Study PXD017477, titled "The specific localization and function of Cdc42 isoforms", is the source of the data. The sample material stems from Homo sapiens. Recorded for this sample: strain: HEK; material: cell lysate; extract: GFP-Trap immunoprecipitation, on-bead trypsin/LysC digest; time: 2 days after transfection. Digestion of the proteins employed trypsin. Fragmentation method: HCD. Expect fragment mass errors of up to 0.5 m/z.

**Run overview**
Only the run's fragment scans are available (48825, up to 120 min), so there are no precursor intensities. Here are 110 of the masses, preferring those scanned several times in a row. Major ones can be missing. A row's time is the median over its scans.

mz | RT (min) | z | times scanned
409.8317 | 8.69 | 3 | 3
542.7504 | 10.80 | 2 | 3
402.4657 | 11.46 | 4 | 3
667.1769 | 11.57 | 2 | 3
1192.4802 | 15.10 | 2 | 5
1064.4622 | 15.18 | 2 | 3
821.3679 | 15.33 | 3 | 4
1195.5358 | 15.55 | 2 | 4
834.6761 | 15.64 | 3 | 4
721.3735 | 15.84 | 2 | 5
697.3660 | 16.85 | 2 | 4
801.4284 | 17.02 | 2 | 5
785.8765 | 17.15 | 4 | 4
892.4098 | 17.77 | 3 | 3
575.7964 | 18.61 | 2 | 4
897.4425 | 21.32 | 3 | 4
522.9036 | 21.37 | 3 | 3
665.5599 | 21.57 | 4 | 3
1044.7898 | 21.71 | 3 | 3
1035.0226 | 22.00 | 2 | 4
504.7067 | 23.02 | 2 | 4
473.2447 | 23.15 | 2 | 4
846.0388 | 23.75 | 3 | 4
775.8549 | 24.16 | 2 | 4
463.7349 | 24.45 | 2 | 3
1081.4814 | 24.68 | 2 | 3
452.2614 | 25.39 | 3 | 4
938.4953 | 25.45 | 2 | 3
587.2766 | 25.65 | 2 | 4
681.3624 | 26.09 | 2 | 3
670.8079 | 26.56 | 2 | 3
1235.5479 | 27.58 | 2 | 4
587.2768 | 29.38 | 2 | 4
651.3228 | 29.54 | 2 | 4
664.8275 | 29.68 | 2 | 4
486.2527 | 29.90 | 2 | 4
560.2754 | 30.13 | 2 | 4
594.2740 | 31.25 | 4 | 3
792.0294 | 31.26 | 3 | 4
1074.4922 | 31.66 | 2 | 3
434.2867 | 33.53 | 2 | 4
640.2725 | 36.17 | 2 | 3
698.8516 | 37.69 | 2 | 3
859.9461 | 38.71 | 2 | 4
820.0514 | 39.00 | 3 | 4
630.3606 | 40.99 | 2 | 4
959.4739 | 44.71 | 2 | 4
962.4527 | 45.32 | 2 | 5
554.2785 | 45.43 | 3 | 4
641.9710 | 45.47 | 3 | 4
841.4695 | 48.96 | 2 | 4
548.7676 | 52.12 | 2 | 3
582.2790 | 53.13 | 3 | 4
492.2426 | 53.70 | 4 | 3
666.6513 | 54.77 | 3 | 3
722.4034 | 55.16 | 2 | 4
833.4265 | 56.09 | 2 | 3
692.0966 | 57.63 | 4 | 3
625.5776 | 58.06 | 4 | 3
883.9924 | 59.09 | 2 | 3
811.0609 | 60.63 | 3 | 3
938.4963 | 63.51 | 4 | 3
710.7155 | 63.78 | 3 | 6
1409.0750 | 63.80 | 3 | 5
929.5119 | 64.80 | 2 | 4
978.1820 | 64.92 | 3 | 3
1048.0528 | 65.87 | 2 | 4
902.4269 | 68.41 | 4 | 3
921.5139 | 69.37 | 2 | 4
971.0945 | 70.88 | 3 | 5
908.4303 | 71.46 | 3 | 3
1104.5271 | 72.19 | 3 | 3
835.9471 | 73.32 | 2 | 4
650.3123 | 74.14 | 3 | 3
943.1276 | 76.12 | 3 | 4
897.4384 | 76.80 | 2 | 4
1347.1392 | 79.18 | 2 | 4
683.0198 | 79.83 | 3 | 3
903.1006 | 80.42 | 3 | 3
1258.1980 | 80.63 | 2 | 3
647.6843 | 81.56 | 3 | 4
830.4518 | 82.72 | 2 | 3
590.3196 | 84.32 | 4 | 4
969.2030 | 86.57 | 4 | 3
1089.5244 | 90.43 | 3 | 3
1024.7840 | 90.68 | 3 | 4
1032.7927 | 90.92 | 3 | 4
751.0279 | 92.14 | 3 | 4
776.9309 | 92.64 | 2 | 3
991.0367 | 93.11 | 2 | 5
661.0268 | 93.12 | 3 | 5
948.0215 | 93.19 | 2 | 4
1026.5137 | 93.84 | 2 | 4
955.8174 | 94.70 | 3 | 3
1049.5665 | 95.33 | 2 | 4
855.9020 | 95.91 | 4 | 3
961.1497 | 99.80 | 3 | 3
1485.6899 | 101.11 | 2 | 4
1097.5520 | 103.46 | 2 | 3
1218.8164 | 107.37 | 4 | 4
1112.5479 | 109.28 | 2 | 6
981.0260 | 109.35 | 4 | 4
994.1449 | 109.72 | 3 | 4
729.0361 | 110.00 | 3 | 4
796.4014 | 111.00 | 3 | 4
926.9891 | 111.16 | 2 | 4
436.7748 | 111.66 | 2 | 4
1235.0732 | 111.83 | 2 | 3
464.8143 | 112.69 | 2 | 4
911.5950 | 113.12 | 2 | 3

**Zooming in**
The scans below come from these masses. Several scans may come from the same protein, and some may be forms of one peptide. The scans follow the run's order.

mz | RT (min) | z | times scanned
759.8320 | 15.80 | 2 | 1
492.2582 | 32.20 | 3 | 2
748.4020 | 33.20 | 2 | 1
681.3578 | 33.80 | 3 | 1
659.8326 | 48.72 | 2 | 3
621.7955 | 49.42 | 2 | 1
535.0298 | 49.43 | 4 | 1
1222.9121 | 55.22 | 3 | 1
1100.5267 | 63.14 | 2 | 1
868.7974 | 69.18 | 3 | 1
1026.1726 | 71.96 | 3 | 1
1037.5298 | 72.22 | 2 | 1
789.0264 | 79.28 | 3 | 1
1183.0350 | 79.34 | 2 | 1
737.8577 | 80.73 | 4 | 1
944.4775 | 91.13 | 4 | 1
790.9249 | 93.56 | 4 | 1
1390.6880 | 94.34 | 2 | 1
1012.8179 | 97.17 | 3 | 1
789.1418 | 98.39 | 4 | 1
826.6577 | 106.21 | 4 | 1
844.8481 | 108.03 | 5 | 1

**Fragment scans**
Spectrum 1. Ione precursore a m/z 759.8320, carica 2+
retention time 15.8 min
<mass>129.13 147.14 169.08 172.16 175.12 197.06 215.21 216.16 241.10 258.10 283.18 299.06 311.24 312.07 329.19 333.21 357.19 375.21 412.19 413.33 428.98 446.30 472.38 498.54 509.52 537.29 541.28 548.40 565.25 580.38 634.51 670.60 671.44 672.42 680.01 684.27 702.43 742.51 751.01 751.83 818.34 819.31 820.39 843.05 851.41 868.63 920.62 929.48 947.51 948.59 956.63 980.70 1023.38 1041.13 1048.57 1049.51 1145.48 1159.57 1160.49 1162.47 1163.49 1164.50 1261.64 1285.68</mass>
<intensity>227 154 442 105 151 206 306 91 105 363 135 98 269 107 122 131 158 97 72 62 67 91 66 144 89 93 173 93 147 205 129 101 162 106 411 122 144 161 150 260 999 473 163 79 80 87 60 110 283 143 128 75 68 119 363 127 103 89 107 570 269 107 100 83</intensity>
Peak labels: 129.13: y1-H2O, 147.14: y1, 258.10: b3, 329.19: a4, 357.19: b4, 634.51: y6, 680.01: y13^2, 684.27: b7-NH3, 751.01: precursor-H2O^2, 818.34: y8, 819.31: y8 iso1, 929.48: y9-H2O, 947.51: y9, 948.59: y9 iso1, 1048.57: y10, 1049.51: y10 iso1, 1145.48: y11-NH3, 1162.47: y11, 1163.49: y11 iso1, 1261.64: y12
Candidates, best first:
  GCPVNTEPSGPTCEK, probability 0.90
Source protein: Holocytochrome c-type synthase (HCCS, P53701)

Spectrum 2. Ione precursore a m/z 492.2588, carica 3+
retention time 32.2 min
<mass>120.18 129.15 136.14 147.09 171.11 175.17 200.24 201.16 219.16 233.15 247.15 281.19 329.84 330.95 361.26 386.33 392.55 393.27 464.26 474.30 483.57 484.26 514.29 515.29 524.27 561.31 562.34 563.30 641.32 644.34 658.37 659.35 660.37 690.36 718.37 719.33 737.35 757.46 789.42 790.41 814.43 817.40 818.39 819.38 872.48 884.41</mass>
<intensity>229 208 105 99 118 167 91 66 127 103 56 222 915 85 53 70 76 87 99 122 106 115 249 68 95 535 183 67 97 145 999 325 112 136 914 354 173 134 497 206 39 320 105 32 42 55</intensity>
Peak labels: 120.18: imm. F, 129.15: a1, 136.14: b3^2, 175.17: y1, 281.19: y5^2, 329.84: y6^2, 393.27: y3, 464.26: y4, 514.29: b6, 515.29: b6 iso1, 561.31: y5, 562.34: y5 iso1, 641.32: y6-NH3, 644.34: b7-NH3, 658.37: y6, 659.35: y6 iso1, 718.37: b8, 719.33: b8 iso1, 757.46: y7, 814.43: y8, 817.40: b9, 818.39: b9 iso1
Candidates, best first:
  RGGVSGFGVPPASMR, probability 0.99
Source protein: Derlin-1 (DERL1, Q9BUN8)

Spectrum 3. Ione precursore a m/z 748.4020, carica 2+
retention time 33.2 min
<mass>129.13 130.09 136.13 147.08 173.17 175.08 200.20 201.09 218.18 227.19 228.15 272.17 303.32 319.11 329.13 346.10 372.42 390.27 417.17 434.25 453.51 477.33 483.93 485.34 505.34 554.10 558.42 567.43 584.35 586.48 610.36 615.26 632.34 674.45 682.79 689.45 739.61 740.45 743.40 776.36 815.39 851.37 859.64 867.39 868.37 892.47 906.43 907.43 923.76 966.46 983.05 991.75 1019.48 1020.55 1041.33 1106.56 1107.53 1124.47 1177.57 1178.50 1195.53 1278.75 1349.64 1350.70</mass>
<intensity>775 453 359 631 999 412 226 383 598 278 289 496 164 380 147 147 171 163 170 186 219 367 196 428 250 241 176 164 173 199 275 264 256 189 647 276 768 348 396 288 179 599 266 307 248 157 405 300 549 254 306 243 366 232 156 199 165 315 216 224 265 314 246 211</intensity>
Peak labels: 129.13: a1, 136.13: imm. Y, 147.08: y1, 200.20: y2-H2O, 201.09: y2-NH3, 218.18: y2, 319.11: y3, 390.27: y4, 417.17: b3, 477.33: y5, 615.26: b5, 739.61: precursor-H2O^2, 743.40: b6, 906.43: b7, 907.43: b7 iso1, 1019.48: b8, 1020.55: b8 iso1, 1106.56: b9, 1107.53: b9 iso1, 1177.57: b10, 1278.75: b11, 1349.64: b12, 1350.70: b12 iso1
Candidates, best first:
  REMVVQYISATAK, probability 0.99
Source protein: Protein diaphanous homolog 2 (DIAPH2, O60879)

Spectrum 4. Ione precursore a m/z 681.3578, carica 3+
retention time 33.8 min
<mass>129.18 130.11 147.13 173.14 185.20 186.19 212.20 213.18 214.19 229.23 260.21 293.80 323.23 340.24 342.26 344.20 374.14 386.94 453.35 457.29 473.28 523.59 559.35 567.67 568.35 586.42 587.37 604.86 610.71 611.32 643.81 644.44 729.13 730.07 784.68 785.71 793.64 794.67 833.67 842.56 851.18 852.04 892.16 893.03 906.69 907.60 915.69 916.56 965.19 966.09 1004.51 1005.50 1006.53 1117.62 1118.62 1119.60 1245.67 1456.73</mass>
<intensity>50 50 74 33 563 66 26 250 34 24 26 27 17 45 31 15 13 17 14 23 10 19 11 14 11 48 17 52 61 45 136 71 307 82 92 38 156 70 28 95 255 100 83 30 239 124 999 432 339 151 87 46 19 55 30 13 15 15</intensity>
Peak labels: 129.18: y1-H2O, 147.13: y1, 185.20: a2, 213.18: b2, 229.23: b4^2, 260.21: y2, 342.26: b3, 457.29: b4, 610.71: y16^3, 643.81: y17^3, 729.13: y13^2 or b13^2, 784.68: y14-H2O^2, 793.64: y14^2, 851.18: y15^2, 892.16: b16^2, 906.69: y16-H2O^2, 915.69: y16^2, 965.19: y17^2, 1004.51: y9, 1005.50: y9 iso1, 1117.62: y10, 1118.62: y10 iso1, 1245.67: y11
Candidates, best first:
  IVEDEPNKICEADRVAIK, probability 0.90
Source protein: Exportin-2 (CSE1L, P55060)

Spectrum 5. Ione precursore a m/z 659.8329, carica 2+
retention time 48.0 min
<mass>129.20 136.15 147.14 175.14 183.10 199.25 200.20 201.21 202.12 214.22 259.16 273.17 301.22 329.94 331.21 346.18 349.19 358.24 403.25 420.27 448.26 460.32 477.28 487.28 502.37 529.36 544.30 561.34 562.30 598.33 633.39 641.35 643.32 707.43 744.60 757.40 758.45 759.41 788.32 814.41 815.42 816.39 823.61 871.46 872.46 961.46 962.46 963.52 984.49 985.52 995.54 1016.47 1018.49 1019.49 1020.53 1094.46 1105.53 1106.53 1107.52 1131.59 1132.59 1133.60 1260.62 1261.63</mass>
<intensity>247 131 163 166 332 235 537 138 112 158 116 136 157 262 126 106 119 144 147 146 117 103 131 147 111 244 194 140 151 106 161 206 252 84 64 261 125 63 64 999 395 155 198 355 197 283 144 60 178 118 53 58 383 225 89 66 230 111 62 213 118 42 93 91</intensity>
Against scan 2, this peptide measures about 156.10 Da lighter. The peaks in common include that scan's y1, y5, y7 and y8. Shifted by that mass: scan 2's b6 to 358.24 (b5 here), b8 to 562.30 (b7 here).
Peak labels: 175.14: y1, 214.22: b3, 273.17: a4, 301.22: b4, 358.24: b5, 477.28: a6, 487.28: b6-H2O, 561.34: y5, 562.30: b7, 641.35: y6-NH3, 643.32: b8-H2O, 757.40: y7, 814.41: y8, 815.42: y8 iso1, 961.46: y9, 962.46: y9 iso1, 995.54: b12-H2O, 1018.49: y10, 1019.49: y10 iso1, 1105.53: y11, 1106.53: y11 iso1, 1261.63: y13
Candidates, best first:
  GGVSGFGVPPASMR, probability 0.99
Source protein: Derlin-1 (DERL1, Q9BUN8)

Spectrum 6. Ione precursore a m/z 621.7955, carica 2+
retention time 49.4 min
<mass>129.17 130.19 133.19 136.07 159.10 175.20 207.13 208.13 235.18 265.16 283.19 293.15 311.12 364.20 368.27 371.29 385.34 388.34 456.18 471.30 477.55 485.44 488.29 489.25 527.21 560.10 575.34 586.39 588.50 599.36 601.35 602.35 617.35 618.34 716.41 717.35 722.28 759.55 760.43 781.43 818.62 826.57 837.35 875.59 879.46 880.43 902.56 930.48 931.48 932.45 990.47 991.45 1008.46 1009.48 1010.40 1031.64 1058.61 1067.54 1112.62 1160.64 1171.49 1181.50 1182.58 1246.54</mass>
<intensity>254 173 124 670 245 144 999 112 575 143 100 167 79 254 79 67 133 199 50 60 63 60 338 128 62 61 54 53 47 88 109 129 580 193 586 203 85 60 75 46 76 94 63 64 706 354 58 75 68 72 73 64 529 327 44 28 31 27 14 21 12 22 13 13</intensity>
Peak labels: 136.07: imm. Y, 175.20: y1, 207.13: a2, 235.18: b2, 364.20: b3, 368.27: y3-NH3, 385.34: y3, 471.30: y4-NH3, 488.29: y4, 489.25: y4 iso1, 527.21: b4, 586.39: y9^2, 599.36: y5-H2O, 617.35: y5, 618.34: y5 iso1, 716.41: y6, 717.35: y6 iso1, 879.46: y7, 880.43: y7 iso1, 990.47: y8-H2O, 1008.46: y8, 1009.48: y8 iso1, 1171.49: y9
Candidates, best first:
  AYEYVECPIR, probability 0.90
Source protein: Holocytochrome c-type synthase (HCCS, P53701)

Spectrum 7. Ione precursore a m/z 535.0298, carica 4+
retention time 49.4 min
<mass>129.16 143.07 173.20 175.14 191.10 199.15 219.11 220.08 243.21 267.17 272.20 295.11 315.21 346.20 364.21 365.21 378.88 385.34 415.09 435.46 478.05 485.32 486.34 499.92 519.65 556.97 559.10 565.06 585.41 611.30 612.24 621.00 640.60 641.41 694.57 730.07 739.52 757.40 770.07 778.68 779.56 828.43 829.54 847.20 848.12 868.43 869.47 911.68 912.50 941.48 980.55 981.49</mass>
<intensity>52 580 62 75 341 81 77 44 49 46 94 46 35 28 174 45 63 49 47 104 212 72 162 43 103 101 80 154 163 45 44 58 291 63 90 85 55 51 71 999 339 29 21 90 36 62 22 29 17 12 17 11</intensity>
Peak labels: 175.14: y1, 191.10: a2, 219.11: b2, 378.88: y7^2, 435.46: y8^2, 499.92: y9^2, 519.65: y14^3, 556.97: y10^2, 559.10: y15-H2O^3, 565.06: y15^3, 621.00: y11^2, 640.60: y17^3, 694.57: y12^2, 730.07: y13^2, 739.52: y7-NH3, 778.68: y14^2, 847.20: y15^2, 911.68: y16^2
Candidates, best first:
  SMPEHPAFQNELGIAALRR, probability 0.99
Source protein: TBC1 domain family member 9B (TBC1D9B, Q66K14)

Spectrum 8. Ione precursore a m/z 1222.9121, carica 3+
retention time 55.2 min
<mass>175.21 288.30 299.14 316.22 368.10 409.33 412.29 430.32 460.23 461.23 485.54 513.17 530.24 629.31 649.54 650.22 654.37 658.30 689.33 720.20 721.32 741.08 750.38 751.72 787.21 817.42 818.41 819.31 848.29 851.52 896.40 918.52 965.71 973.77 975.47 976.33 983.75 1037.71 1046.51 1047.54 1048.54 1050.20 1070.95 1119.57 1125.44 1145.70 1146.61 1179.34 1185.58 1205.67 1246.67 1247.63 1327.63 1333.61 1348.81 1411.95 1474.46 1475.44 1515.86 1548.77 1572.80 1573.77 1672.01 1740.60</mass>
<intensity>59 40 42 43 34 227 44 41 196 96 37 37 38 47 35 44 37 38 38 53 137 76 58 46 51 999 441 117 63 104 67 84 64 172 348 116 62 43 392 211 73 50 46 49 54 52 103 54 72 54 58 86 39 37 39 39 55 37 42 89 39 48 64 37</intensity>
Peak labels: 175.21: y1, 299.14: b3-H2O, 409.33: y7^2, 460.23: y4, 530.24: b5-NH3, 650.22: b6, 721.32: b7, 817.42: y7, 818.41: y7 iso1, 918.52: y8, 975.47: y9, 976.33: y9 iso1, 1046.51: y10, 1047.54: y10 iso1, 1125.44: b11, 1145.70: y11, 1205.67: y24-H2O^2, 1246.67: y12, 1548.77: y15, 1572.80: b15, 1573.77: b15 iso1
Candidates, best first:
  KTSTECASSTENSFVVSSSSVSNTTVAGTPPYPTSR, probability 0.90
Source protein: Telomere-associated protein RIF1 (RIF1, Q5UIP0)

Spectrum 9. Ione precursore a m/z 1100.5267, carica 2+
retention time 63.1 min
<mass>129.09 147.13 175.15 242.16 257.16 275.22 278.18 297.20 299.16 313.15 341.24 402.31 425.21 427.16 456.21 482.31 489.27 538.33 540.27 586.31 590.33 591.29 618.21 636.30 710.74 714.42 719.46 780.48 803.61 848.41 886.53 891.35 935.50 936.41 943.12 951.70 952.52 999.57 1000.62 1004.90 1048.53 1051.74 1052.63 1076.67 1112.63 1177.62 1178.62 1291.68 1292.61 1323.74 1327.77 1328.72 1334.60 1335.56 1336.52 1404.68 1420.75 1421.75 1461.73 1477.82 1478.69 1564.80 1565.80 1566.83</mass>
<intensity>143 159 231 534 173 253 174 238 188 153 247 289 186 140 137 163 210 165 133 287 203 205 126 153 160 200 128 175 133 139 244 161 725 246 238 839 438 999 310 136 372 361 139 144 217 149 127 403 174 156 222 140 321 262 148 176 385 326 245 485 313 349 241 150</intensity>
Peak labels: 129.09: y1-H2O, 147.13: y1, 242.16: b3-H2O, 257.16: y2-H2O, 275.22: y2, 341.24: b4-H2O, 456.21: b5-NH3, 489.27: y4, 590.33: y5, 636.30: b6, 719.46: y6, 848.41: y7, 891.35: b9-H2O, 935.50: y8, 936.41: y8 iso1, 1048.53: y9, 1177.62: y10, 1178.62: y10 iso1, 1291.68: y11, 1292.61: y11 iso1, 1334.60: b13-H2O, 1335.56: b13-H2O iso1, 1404.68: y12, 1461.73: y13, 1564.80: y14, 1565.80: y14 iso1
Candidates, best first:
  ASTVNYCGLNEISEETTIQK, probability 0.90
Source protein: Centrosomal protein of 44 kDa (CEP44, Q9C0F1)

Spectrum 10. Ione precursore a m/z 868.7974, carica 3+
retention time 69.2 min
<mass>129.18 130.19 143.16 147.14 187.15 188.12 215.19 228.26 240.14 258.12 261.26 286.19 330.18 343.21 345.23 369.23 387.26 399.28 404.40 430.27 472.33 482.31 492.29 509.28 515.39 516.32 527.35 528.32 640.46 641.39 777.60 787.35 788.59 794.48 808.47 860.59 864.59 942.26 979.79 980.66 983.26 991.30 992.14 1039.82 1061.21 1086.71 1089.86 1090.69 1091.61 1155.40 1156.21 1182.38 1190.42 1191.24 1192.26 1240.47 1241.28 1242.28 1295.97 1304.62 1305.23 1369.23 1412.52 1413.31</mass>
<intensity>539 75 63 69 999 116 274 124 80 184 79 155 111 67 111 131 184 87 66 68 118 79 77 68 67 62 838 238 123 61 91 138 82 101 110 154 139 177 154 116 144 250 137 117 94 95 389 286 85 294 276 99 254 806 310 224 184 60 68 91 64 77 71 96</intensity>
Peak labels: 129.18: y1-H2O, 143.16: b3^2, 147.14: y1, 187.15: y2-NH3, 228.26: b2, 430.27: y4, 527.35: y5 or b5, 640.46: y6 or b6, 777.60: b14-H2O^2, 787.35: y7, 864.59: b8-H2O, 983.26: y17^2 or b17^2, 1039.82: b18^2 or y18^2
Candidates, best first:
  VKGEILLEEEKSTDFVFIPPEGK, probability 0.90
Source protein: Telomere-associated protein RIF1 (RIF1, Q5UIP0)

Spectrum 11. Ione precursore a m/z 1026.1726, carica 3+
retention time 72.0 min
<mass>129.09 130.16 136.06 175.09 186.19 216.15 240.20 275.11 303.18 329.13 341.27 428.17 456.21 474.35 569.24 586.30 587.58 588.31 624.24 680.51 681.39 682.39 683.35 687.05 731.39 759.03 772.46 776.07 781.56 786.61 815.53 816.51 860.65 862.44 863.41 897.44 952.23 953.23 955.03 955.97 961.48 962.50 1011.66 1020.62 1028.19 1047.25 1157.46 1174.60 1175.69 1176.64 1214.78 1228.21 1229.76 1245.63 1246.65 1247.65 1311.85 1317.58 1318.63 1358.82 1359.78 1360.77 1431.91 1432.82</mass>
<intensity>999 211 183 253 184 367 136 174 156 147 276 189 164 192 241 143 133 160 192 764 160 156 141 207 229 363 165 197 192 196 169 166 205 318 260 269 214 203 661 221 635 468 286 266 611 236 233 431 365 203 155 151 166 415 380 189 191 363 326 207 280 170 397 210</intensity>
Peak labels: 129.09: y1-H2O, 216.15: b2, 275.11: y2, 428.17: b4, 456.21: y4-H2O, 474.35: y4, 586.30: y5-NH3, 731.39: y6, 759.03: b13^2, 815.53: b14-H2O^2, 862.44: y7, 897.44: b8, 961.48: y8, 962.50: y8 iso1, 1174.60: y10, 1175.69: y10 iso1, 1245.63: y11, 1246.65: y11 iso1, 1358.82: y12
Candidates, best first:
  SKPDKDLLMEEDDMALANVVMQEAQKK, probability 0.99
Source protein: Condensin-2 complex subunit D3 (NCAPD3, P42695)

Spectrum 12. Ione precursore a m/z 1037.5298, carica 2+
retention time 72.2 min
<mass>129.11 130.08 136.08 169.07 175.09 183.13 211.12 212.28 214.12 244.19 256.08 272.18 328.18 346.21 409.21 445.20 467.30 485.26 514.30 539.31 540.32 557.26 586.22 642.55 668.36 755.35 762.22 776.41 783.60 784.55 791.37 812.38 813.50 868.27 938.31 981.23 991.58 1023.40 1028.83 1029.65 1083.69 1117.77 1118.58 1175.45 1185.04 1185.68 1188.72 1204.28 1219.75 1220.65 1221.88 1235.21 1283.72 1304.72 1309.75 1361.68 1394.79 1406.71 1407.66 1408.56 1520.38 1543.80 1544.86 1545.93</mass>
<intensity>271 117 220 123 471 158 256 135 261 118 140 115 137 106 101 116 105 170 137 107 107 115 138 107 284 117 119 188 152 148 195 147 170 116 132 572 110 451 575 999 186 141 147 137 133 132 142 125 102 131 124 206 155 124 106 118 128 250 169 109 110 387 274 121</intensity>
Peak labels: 129.11: a1, 136.08: imm. Y, 175.09: y1, 256.08: b2, 328.18: y3-NH3, 467.30: b4, 514.30: y4-NH3, 642.55: b11^2, 668.36: b6, 791.37: y6, 991.58: b9, 1028.83: precursor-H2O^2, 1083.69: y8, 1283.72: b11, 1309.75: y10, 1406.71: y11, 1407.66: y11 iso1, 1543.80: b13, 1544.86: b13 iso1
Candidates, best first:
  RVPNSNPPEYEFLWGLR, probability 0.99
Source protein: Melanoma-associated antigen D1 (MAGED1, Q9Y5V3)

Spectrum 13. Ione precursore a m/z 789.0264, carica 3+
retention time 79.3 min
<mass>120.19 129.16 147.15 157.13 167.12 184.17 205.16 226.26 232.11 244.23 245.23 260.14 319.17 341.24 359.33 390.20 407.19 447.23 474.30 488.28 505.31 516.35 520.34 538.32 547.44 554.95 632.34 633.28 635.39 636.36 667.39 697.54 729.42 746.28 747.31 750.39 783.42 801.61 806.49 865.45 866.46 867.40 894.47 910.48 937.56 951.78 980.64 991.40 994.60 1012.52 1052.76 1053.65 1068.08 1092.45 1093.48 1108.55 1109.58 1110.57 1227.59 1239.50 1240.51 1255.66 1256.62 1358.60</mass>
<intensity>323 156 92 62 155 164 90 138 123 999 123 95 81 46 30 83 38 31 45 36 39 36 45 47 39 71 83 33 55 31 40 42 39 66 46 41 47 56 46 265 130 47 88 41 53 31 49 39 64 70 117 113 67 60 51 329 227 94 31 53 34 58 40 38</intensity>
Peak labels: 120.19: imm. F, 129.16: y1-H2O, 147.15: y1, 226.26: y2-H2O, 232.11: a2, 244.23: y2, 260.14: b2, 341.24: y3-H2O, 359.33: y3, 390.20: b3-NH3, 407.19: b3, 488.28: y4, 554.95: y9^2, 632.34: b6-NH3, 633.28: b6-NH3 iso1, 635.39: y5, 801.61: y13^2, 894.47: y15^2, 910.48: y7, 991.40: b9-H2O, 994.60: y8-NH3, 1092.45: b10-H2O, 1108.55: y9, 1109.58: y9 iso1, 1239.50: b11-H2O, 1255.66: y10, 1256.62: y10 iso1
Candidates, best first:
  QMFGNADMNTFPTFKFEDPK, probability 0.99
Source protein: ATP synthase peripheral stalk subunit F6, mitochondrial (ATP5PF, P18859)

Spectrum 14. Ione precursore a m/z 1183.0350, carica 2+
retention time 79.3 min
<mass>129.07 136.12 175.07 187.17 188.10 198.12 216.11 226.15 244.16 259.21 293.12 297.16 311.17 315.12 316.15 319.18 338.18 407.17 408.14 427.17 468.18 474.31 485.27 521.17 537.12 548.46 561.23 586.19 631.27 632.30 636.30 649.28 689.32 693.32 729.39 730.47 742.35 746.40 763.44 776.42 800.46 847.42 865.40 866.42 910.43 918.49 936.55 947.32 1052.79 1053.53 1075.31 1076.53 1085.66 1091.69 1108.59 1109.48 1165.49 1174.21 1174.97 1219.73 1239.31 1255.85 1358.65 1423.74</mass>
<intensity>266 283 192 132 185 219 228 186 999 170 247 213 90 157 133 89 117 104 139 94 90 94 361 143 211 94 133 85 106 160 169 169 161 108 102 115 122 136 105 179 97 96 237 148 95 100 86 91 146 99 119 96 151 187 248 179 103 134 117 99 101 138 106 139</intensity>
Same neutral mass as scan 13, in a different charge state and at about the same time. Recurring here: that scan's b3, y2, y7, y9 and y10.
Peak labels: 129.07: y1-H2O, 226.15: y2-H2O, 244.16: y2, 407.17: b3, 561.23: b5-NH3, 631.27: b6-H2O, 632.30: b6-NH3, 649.28: b6, 746.40: b7-H2O or y6-NH3, 763.44: y6, 910.43: y7, 1053.53: y18^2, 1108.59: y9, 1109.48: y9 iso1, 1174.21: precursor-H2O^2, 1255.85: y10
Candidates, best first:
  QMFGNADMNTFPTFKFEDPK, probability 0.99
Source protein: ATP synthase peripheral stalk subunit F6, mitochondrial (ATP5PF, P18859)

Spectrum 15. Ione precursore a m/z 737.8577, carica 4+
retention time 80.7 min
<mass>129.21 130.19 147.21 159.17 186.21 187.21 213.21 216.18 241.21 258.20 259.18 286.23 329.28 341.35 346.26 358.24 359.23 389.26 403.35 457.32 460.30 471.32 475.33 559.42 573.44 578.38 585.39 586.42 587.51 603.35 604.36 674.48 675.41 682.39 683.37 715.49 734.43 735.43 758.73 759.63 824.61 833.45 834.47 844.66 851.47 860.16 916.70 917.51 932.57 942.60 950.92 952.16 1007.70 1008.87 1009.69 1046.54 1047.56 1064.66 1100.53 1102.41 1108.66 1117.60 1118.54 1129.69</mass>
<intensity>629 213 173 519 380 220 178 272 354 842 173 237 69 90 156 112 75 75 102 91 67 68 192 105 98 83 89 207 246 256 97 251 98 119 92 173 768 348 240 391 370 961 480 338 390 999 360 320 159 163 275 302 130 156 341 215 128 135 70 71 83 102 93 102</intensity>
Relative to scan 11, this peptide measures about 128.09 Da lighter. Shared peaks include scan 11's b2 and b13^2. Moved by the same mass: scan 11's y2 to 147.21 (y1 here), y4 to 346.26 (y3 here), y6 to 603.35 (y5 here), y7 to 734.43 (y6 here), y8 to 833.45 (y7 here).
Peak labels: 129.21: y1-H2O, 147.21: y1, 216.18: b2, 329.28: y3-NH3, 346.26: y3, 457.32: y4-H2O, 475.33: y4, 559.42: y10^2, 585.39: y5-H2O, 603.35: y5, 604.36: y5 iso1, 734.43: y6, 735.43: y6 iso1, 758.73: b13^2, 824.61: b14^2, 833.45: y7, 834.47: y7 iso1, 860.16: b15^2, 916.70: b16^2, 932.57: y8, 952.16: b17^2, 1008.87: b18^2, 1046.54: y9, 1047.56: y9 iso1, 1100.53: y10-NH3, 1117.60: y10
Candidates, best first:
  SKPDKDLLMEEDDMALANVVMQEAQK, probability 0.99
Source protein: Condensin-2 complex subunit D3 (NCAPD3, P42695)

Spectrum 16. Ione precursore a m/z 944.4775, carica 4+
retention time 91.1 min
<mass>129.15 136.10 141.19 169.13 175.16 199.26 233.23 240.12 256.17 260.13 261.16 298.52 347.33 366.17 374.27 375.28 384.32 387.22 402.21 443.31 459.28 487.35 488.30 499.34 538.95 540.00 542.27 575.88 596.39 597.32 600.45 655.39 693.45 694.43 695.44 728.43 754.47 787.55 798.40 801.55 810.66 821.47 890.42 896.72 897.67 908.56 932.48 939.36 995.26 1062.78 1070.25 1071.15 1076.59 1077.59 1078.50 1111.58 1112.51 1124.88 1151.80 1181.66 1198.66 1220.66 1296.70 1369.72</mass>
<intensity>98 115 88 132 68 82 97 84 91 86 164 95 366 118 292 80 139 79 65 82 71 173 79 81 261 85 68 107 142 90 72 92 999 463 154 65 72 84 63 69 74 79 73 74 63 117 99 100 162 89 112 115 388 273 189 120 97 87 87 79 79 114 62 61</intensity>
Peak labels: 175.16: y1, 233.23: a2, 256.17: y2-H2O, 261.16: b2, 347.33: y6^2, 374.27: b3, 375.28: b3 iso1, 384.32: y3-H2O, 402.21: y3, 459.28: a4, 487.35: b4, 499.34: y4, 538.95: y10^2, 596.39: y5, 600.45: b5, 693.45: y6, 694.43: y6 iso1, 728.43: b6, 754.47: y15^2, 787.55: a7, 821.47: y7, 890.42: y8-H2O, 908.56: y8, 1076.59: y10, 1077.59: y10 iso1
Candidates, best first:
  IFLLIQSVLASSADADHSPSSQGSSEAPASQPPPQVR, probability 0.90
Source protein: Condensin-2 complex subunit D3 (NCAPD3, P42695)

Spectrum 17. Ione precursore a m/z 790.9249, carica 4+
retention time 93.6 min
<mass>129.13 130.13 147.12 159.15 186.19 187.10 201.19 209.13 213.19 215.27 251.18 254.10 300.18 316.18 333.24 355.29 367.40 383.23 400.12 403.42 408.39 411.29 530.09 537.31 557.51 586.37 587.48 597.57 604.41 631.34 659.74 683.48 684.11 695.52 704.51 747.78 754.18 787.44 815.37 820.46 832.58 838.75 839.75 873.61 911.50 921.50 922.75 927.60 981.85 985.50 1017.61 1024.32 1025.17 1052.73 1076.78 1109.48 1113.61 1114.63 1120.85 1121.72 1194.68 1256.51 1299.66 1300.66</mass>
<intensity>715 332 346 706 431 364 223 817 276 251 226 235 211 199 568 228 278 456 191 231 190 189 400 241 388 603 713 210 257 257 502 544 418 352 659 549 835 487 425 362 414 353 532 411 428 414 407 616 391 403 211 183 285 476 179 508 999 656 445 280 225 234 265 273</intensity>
Peak labels: 129.13: y1-H2O, 147.12: y1, 159.15: imm. W, 209.13: b2, 316.18: y2-NH3, 333.24: y2, 530.09: b10^2, 537.31: b5, 557.51: y10^2, 587.48: b11^2, 604.41: y5, 659.74: b19^3, 683.48: b20^3, 704.51: b13^2, 747.78: y21^3, 754.18: b14^2 or b22^3, 820.46: b24^3, 838.75: b16^2, 921.50: b9, 1024.32: b20^2, 1113.61: y10, 1114.63: y10 iso1, 1120.85: y21^2, 1256.51: y24^2, 1299.66: y12
Candidates, best first:
  HANTLITAVHDSFVAVGKDAPDVVVSAIWK, probability 0.99
Source protein: Telomere-associated protein RIF1 (RIF1, Q5UIP0)

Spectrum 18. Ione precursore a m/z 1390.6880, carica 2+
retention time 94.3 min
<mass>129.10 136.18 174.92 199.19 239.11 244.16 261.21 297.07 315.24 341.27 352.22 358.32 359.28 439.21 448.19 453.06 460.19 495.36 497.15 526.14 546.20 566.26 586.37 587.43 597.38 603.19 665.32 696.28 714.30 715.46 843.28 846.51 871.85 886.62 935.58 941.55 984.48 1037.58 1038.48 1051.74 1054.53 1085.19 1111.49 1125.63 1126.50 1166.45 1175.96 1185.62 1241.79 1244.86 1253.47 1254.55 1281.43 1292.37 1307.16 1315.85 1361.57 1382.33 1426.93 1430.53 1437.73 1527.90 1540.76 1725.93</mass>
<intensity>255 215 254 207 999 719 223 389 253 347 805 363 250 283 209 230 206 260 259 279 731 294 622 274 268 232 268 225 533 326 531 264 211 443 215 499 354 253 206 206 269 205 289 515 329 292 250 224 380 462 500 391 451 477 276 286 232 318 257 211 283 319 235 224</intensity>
Peak labels: 129.10: y1-H2O, 136.18: imm. Y, 239.11: b2, 244.16: y2, 352.22: b3, 358.32: y3, 439.21: b4, 941.55: y8, 984.48: b9, 1037.58: y9-NH3, 1038.48: y9-NH3 iso1, 1054.53: y9, 1125.63: y10, 1126.50: y10 iso1, 1166.45: b11-H2O, 1253.47: y11 or b12-H2O, 1437.73: y13, 1725.93: b17
Candidates, best first:
  THISSQNSELSSAALQALGFCLYNPK selected as M+1, probability 0.85
Source protein: Telomere-associated protein RIF1 (RIF1, Q5UIP0)

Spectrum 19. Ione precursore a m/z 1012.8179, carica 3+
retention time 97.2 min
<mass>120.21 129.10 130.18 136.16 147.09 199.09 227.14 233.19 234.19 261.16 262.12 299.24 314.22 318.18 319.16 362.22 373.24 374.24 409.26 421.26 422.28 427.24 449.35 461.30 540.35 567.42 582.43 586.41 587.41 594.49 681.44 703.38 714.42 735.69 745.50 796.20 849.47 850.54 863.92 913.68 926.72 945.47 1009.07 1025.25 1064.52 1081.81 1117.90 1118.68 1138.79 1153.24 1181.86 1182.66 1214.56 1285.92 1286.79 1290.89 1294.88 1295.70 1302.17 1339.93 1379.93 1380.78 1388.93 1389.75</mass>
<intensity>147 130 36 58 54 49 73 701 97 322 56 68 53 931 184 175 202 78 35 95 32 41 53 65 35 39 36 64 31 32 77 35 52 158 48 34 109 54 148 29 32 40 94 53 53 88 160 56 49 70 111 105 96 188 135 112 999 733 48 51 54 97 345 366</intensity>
Peak labels: 120.21: imm. F, 129.10: y1-H2O, 136.16: imm. Y, 147.09: y1, 233.19: a2, 261.16: y2 or b2, 318.18: b3, 362.22: y3, 461.30: y4, 681.44: y6, 849.47: y8, 850.54: y8 iso1, 1388.93: y26^2 or b26^2
Candidates, best first:
  FIGM[+15.9949]PE[-18.0106]SLLYCSLHDPVSPCPAGYVTNK, probability 0.20
  FIGM[+15.9949]PESLLYCSLHDPVS[-18.0106]PCPAGYVTNK, probability 0.05
Too few site-determining ions to place the modification firmly.
Source protein: Queuine tRNA-ribosyltransferase accessory subunit 2 (QTRT2, Q9H974), if the peptide is right

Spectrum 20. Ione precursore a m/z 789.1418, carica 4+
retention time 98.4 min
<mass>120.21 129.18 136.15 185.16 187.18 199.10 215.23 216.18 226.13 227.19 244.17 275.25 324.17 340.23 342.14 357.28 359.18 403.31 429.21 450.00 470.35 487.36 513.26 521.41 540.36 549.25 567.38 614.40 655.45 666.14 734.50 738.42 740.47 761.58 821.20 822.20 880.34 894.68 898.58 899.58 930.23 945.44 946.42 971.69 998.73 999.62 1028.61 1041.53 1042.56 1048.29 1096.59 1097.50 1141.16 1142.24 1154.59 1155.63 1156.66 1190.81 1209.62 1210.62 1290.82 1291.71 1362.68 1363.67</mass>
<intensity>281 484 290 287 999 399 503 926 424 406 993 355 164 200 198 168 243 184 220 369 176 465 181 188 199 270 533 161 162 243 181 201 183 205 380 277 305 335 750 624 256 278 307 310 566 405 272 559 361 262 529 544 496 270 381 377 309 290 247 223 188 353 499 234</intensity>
Peak labels: 120.21: imm. F, 129.18: y1-H2O, 216.18: a2, 226.13: b2-H2O, 244.17: b2, 275.25: y2, 342.14: b3-NH3, 359.18: b3, 429.21: b4-NH3, 470.35: y4-NH3, 487.36: y4, 521.41: y9^2, 666.14: y17^3, 738.42: y6, 821.20: y14^2, 894.68: y15^2, 930.23: y16^2, 998.73: y17^2, 1041.53: y9, 1042.56: y9 iso1, 1048.29: y18^2 or b18-H2O^2, 1141.16: y19^2, 1154.59: y10, 1190.81: y20^2, 1290.82: y22^2
Candidates, best first:
  NEDSQSIVWVHAFPELFLSCLNHPDKK, probability 0.90
Source protein: Ataxin-10 (ATXN10, Q9UBB4)

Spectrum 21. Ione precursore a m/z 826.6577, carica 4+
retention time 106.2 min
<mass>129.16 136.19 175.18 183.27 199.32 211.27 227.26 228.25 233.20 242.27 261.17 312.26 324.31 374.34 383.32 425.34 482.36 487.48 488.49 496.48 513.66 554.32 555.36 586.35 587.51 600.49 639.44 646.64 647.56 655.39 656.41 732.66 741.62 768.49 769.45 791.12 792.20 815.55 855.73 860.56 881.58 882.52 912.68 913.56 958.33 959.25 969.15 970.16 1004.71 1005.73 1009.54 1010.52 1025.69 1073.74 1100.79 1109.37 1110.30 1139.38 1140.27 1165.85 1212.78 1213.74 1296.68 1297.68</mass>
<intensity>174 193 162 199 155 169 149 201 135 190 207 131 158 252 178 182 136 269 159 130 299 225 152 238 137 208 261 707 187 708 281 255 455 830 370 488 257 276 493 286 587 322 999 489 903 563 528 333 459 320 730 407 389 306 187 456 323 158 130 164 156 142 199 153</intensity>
Peak labels: 175.18: y1 or b2, 312.26: b3, 383.32: b4, 425.34: y3, 482.36: b5, 554.32: y4, 646.64: b18^3, 655.39: y5, 656.41: y5 iso1, 741.62: b14^2, 768.49: y6, 769.45: y6 iso1, 791.12: b15^2, 855.73: b16^2, 881.58: y7, 882.52: y7 iso1, 969.15: b18^2, 1004.71: b19^2, 1009.54: y8, 1010.52: y8 iso1, 1139.38: b22-H2O^2, 1296.68: y11, 1297.68: y11 iso1
Candidates, best first:
  SSHAVELACRDPSQVENLASSLQLITECFR, probability 0.90
Source protein: Ataxin-10 (ATXN10, Q9UBB4)

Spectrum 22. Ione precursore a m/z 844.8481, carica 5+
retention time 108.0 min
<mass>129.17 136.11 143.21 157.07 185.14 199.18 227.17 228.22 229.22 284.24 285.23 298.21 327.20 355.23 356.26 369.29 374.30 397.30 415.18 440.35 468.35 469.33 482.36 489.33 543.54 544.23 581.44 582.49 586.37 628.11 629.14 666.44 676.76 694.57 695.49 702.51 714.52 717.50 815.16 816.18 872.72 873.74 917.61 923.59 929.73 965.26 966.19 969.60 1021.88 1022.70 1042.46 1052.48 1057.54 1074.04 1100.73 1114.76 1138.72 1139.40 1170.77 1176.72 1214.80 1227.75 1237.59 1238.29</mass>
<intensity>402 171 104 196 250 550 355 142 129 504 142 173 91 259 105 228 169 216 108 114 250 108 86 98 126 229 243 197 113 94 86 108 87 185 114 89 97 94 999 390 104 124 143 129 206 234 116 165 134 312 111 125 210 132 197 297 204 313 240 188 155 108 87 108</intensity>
Peak labels: -
Candidates, best first: no confident match

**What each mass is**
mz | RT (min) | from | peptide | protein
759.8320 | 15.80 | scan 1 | GCPVNTEPSGPTCEK | HCCS
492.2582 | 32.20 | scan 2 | RGGVSGFGVPPASMR | DERL1
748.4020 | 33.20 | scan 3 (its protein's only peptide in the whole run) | REMVVQYISATAK | DIAPH2 (rests on one peptide)
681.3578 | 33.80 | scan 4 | IVEDEPNKICEADRVAIK | CSE1L
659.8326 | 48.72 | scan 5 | GGVSGFGVPPASMR | DERL1
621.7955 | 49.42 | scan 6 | AYEYVECPIR | HCCS
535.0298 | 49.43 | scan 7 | SMPEHPAFQNELGIAALRR | TBC1D9B
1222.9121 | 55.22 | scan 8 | KTSTECASSTENSFVVSSSSVSNTTVAGTPPYPTSR | RIF1
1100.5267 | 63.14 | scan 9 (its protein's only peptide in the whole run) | ASTVNYCGLNEISEETTIQK | CEP44 (rests on one peptide)
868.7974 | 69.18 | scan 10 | VKGEILLEEEKSTDFVFIPPEGK | RIF1
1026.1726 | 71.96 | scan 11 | SKPDKDLLMEEDDMALANVVMQEAQKK | NCAPD3
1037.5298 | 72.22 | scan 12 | RVPNSNPPEYEFLWGLR | MAGED1
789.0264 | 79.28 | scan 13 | QMFGNADMNTFPTFKFEDPK | ATP5PF
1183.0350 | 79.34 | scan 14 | QMFGNADMNTFPTFKFEDPK | ATP5PF
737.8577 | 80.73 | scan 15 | SKPDKDLLMEEDDMALANVVMQEAQK | NCAPD3
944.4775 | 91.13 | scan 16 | IFLLIQSVLASSADADHSPSSQGSSEAPASQPPPQVR | NCAPD3
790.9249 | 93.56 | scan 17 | HANTLITAVHDSFVAVGKDAPDVVVSAIWK | RIF1
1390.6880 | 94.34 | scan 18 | THISSQNSELSSAALQALGFCLYNPK selected as M+1 | RIF1
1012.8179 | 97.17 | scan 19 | FIGM[+15.9949]PE[-18.0106]SLLYCSLHDPVSPCPAGYVTNK (only a guess) | QTRT2, if the peptide is right
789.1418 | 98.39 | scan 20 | NEDSQSIVWVHAFPELFLSCLNHPDKK | ATXN10
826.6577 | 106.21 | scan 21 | SSHAVELACRDPSQVENLASSLQLITECFR | ATXN10
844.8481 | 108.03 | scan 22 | unknown | -

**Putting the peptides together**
- Scans 1 and 6: 2 peptides of Holocytochrome c-type synthase (HCCS, P53701). These scans cover residues 34-48 and 60-69 of its 268 residues.
- Scans 2 and 5: 2 peptides of Derlin-1 (DERL1, Q9BUN8). These scans cover residues 214-228 of its 251 residues.
- Scans 8, 10, 17 and 18: 4 peptides of Telomere-associated protein RIF1 (RIF1, Q5UIP0). These scans cover residues 62-87, 474-503, 1035-1057 and 1182-1217 of its 2472 residues.
- Scans 11, 15 and 16: 3 peptides of Condensin-2 complex subunit D3 (NCAPD3, P42695). These scans cover residues 875-911 and 1161-1187 of its 1498 residues.
- Scans 20 and 21: 2 peptides of Ataxin-10 (ATXN10, Q9UBB4). These scans cover residues 57-86 and 146-172 of its 475 residues.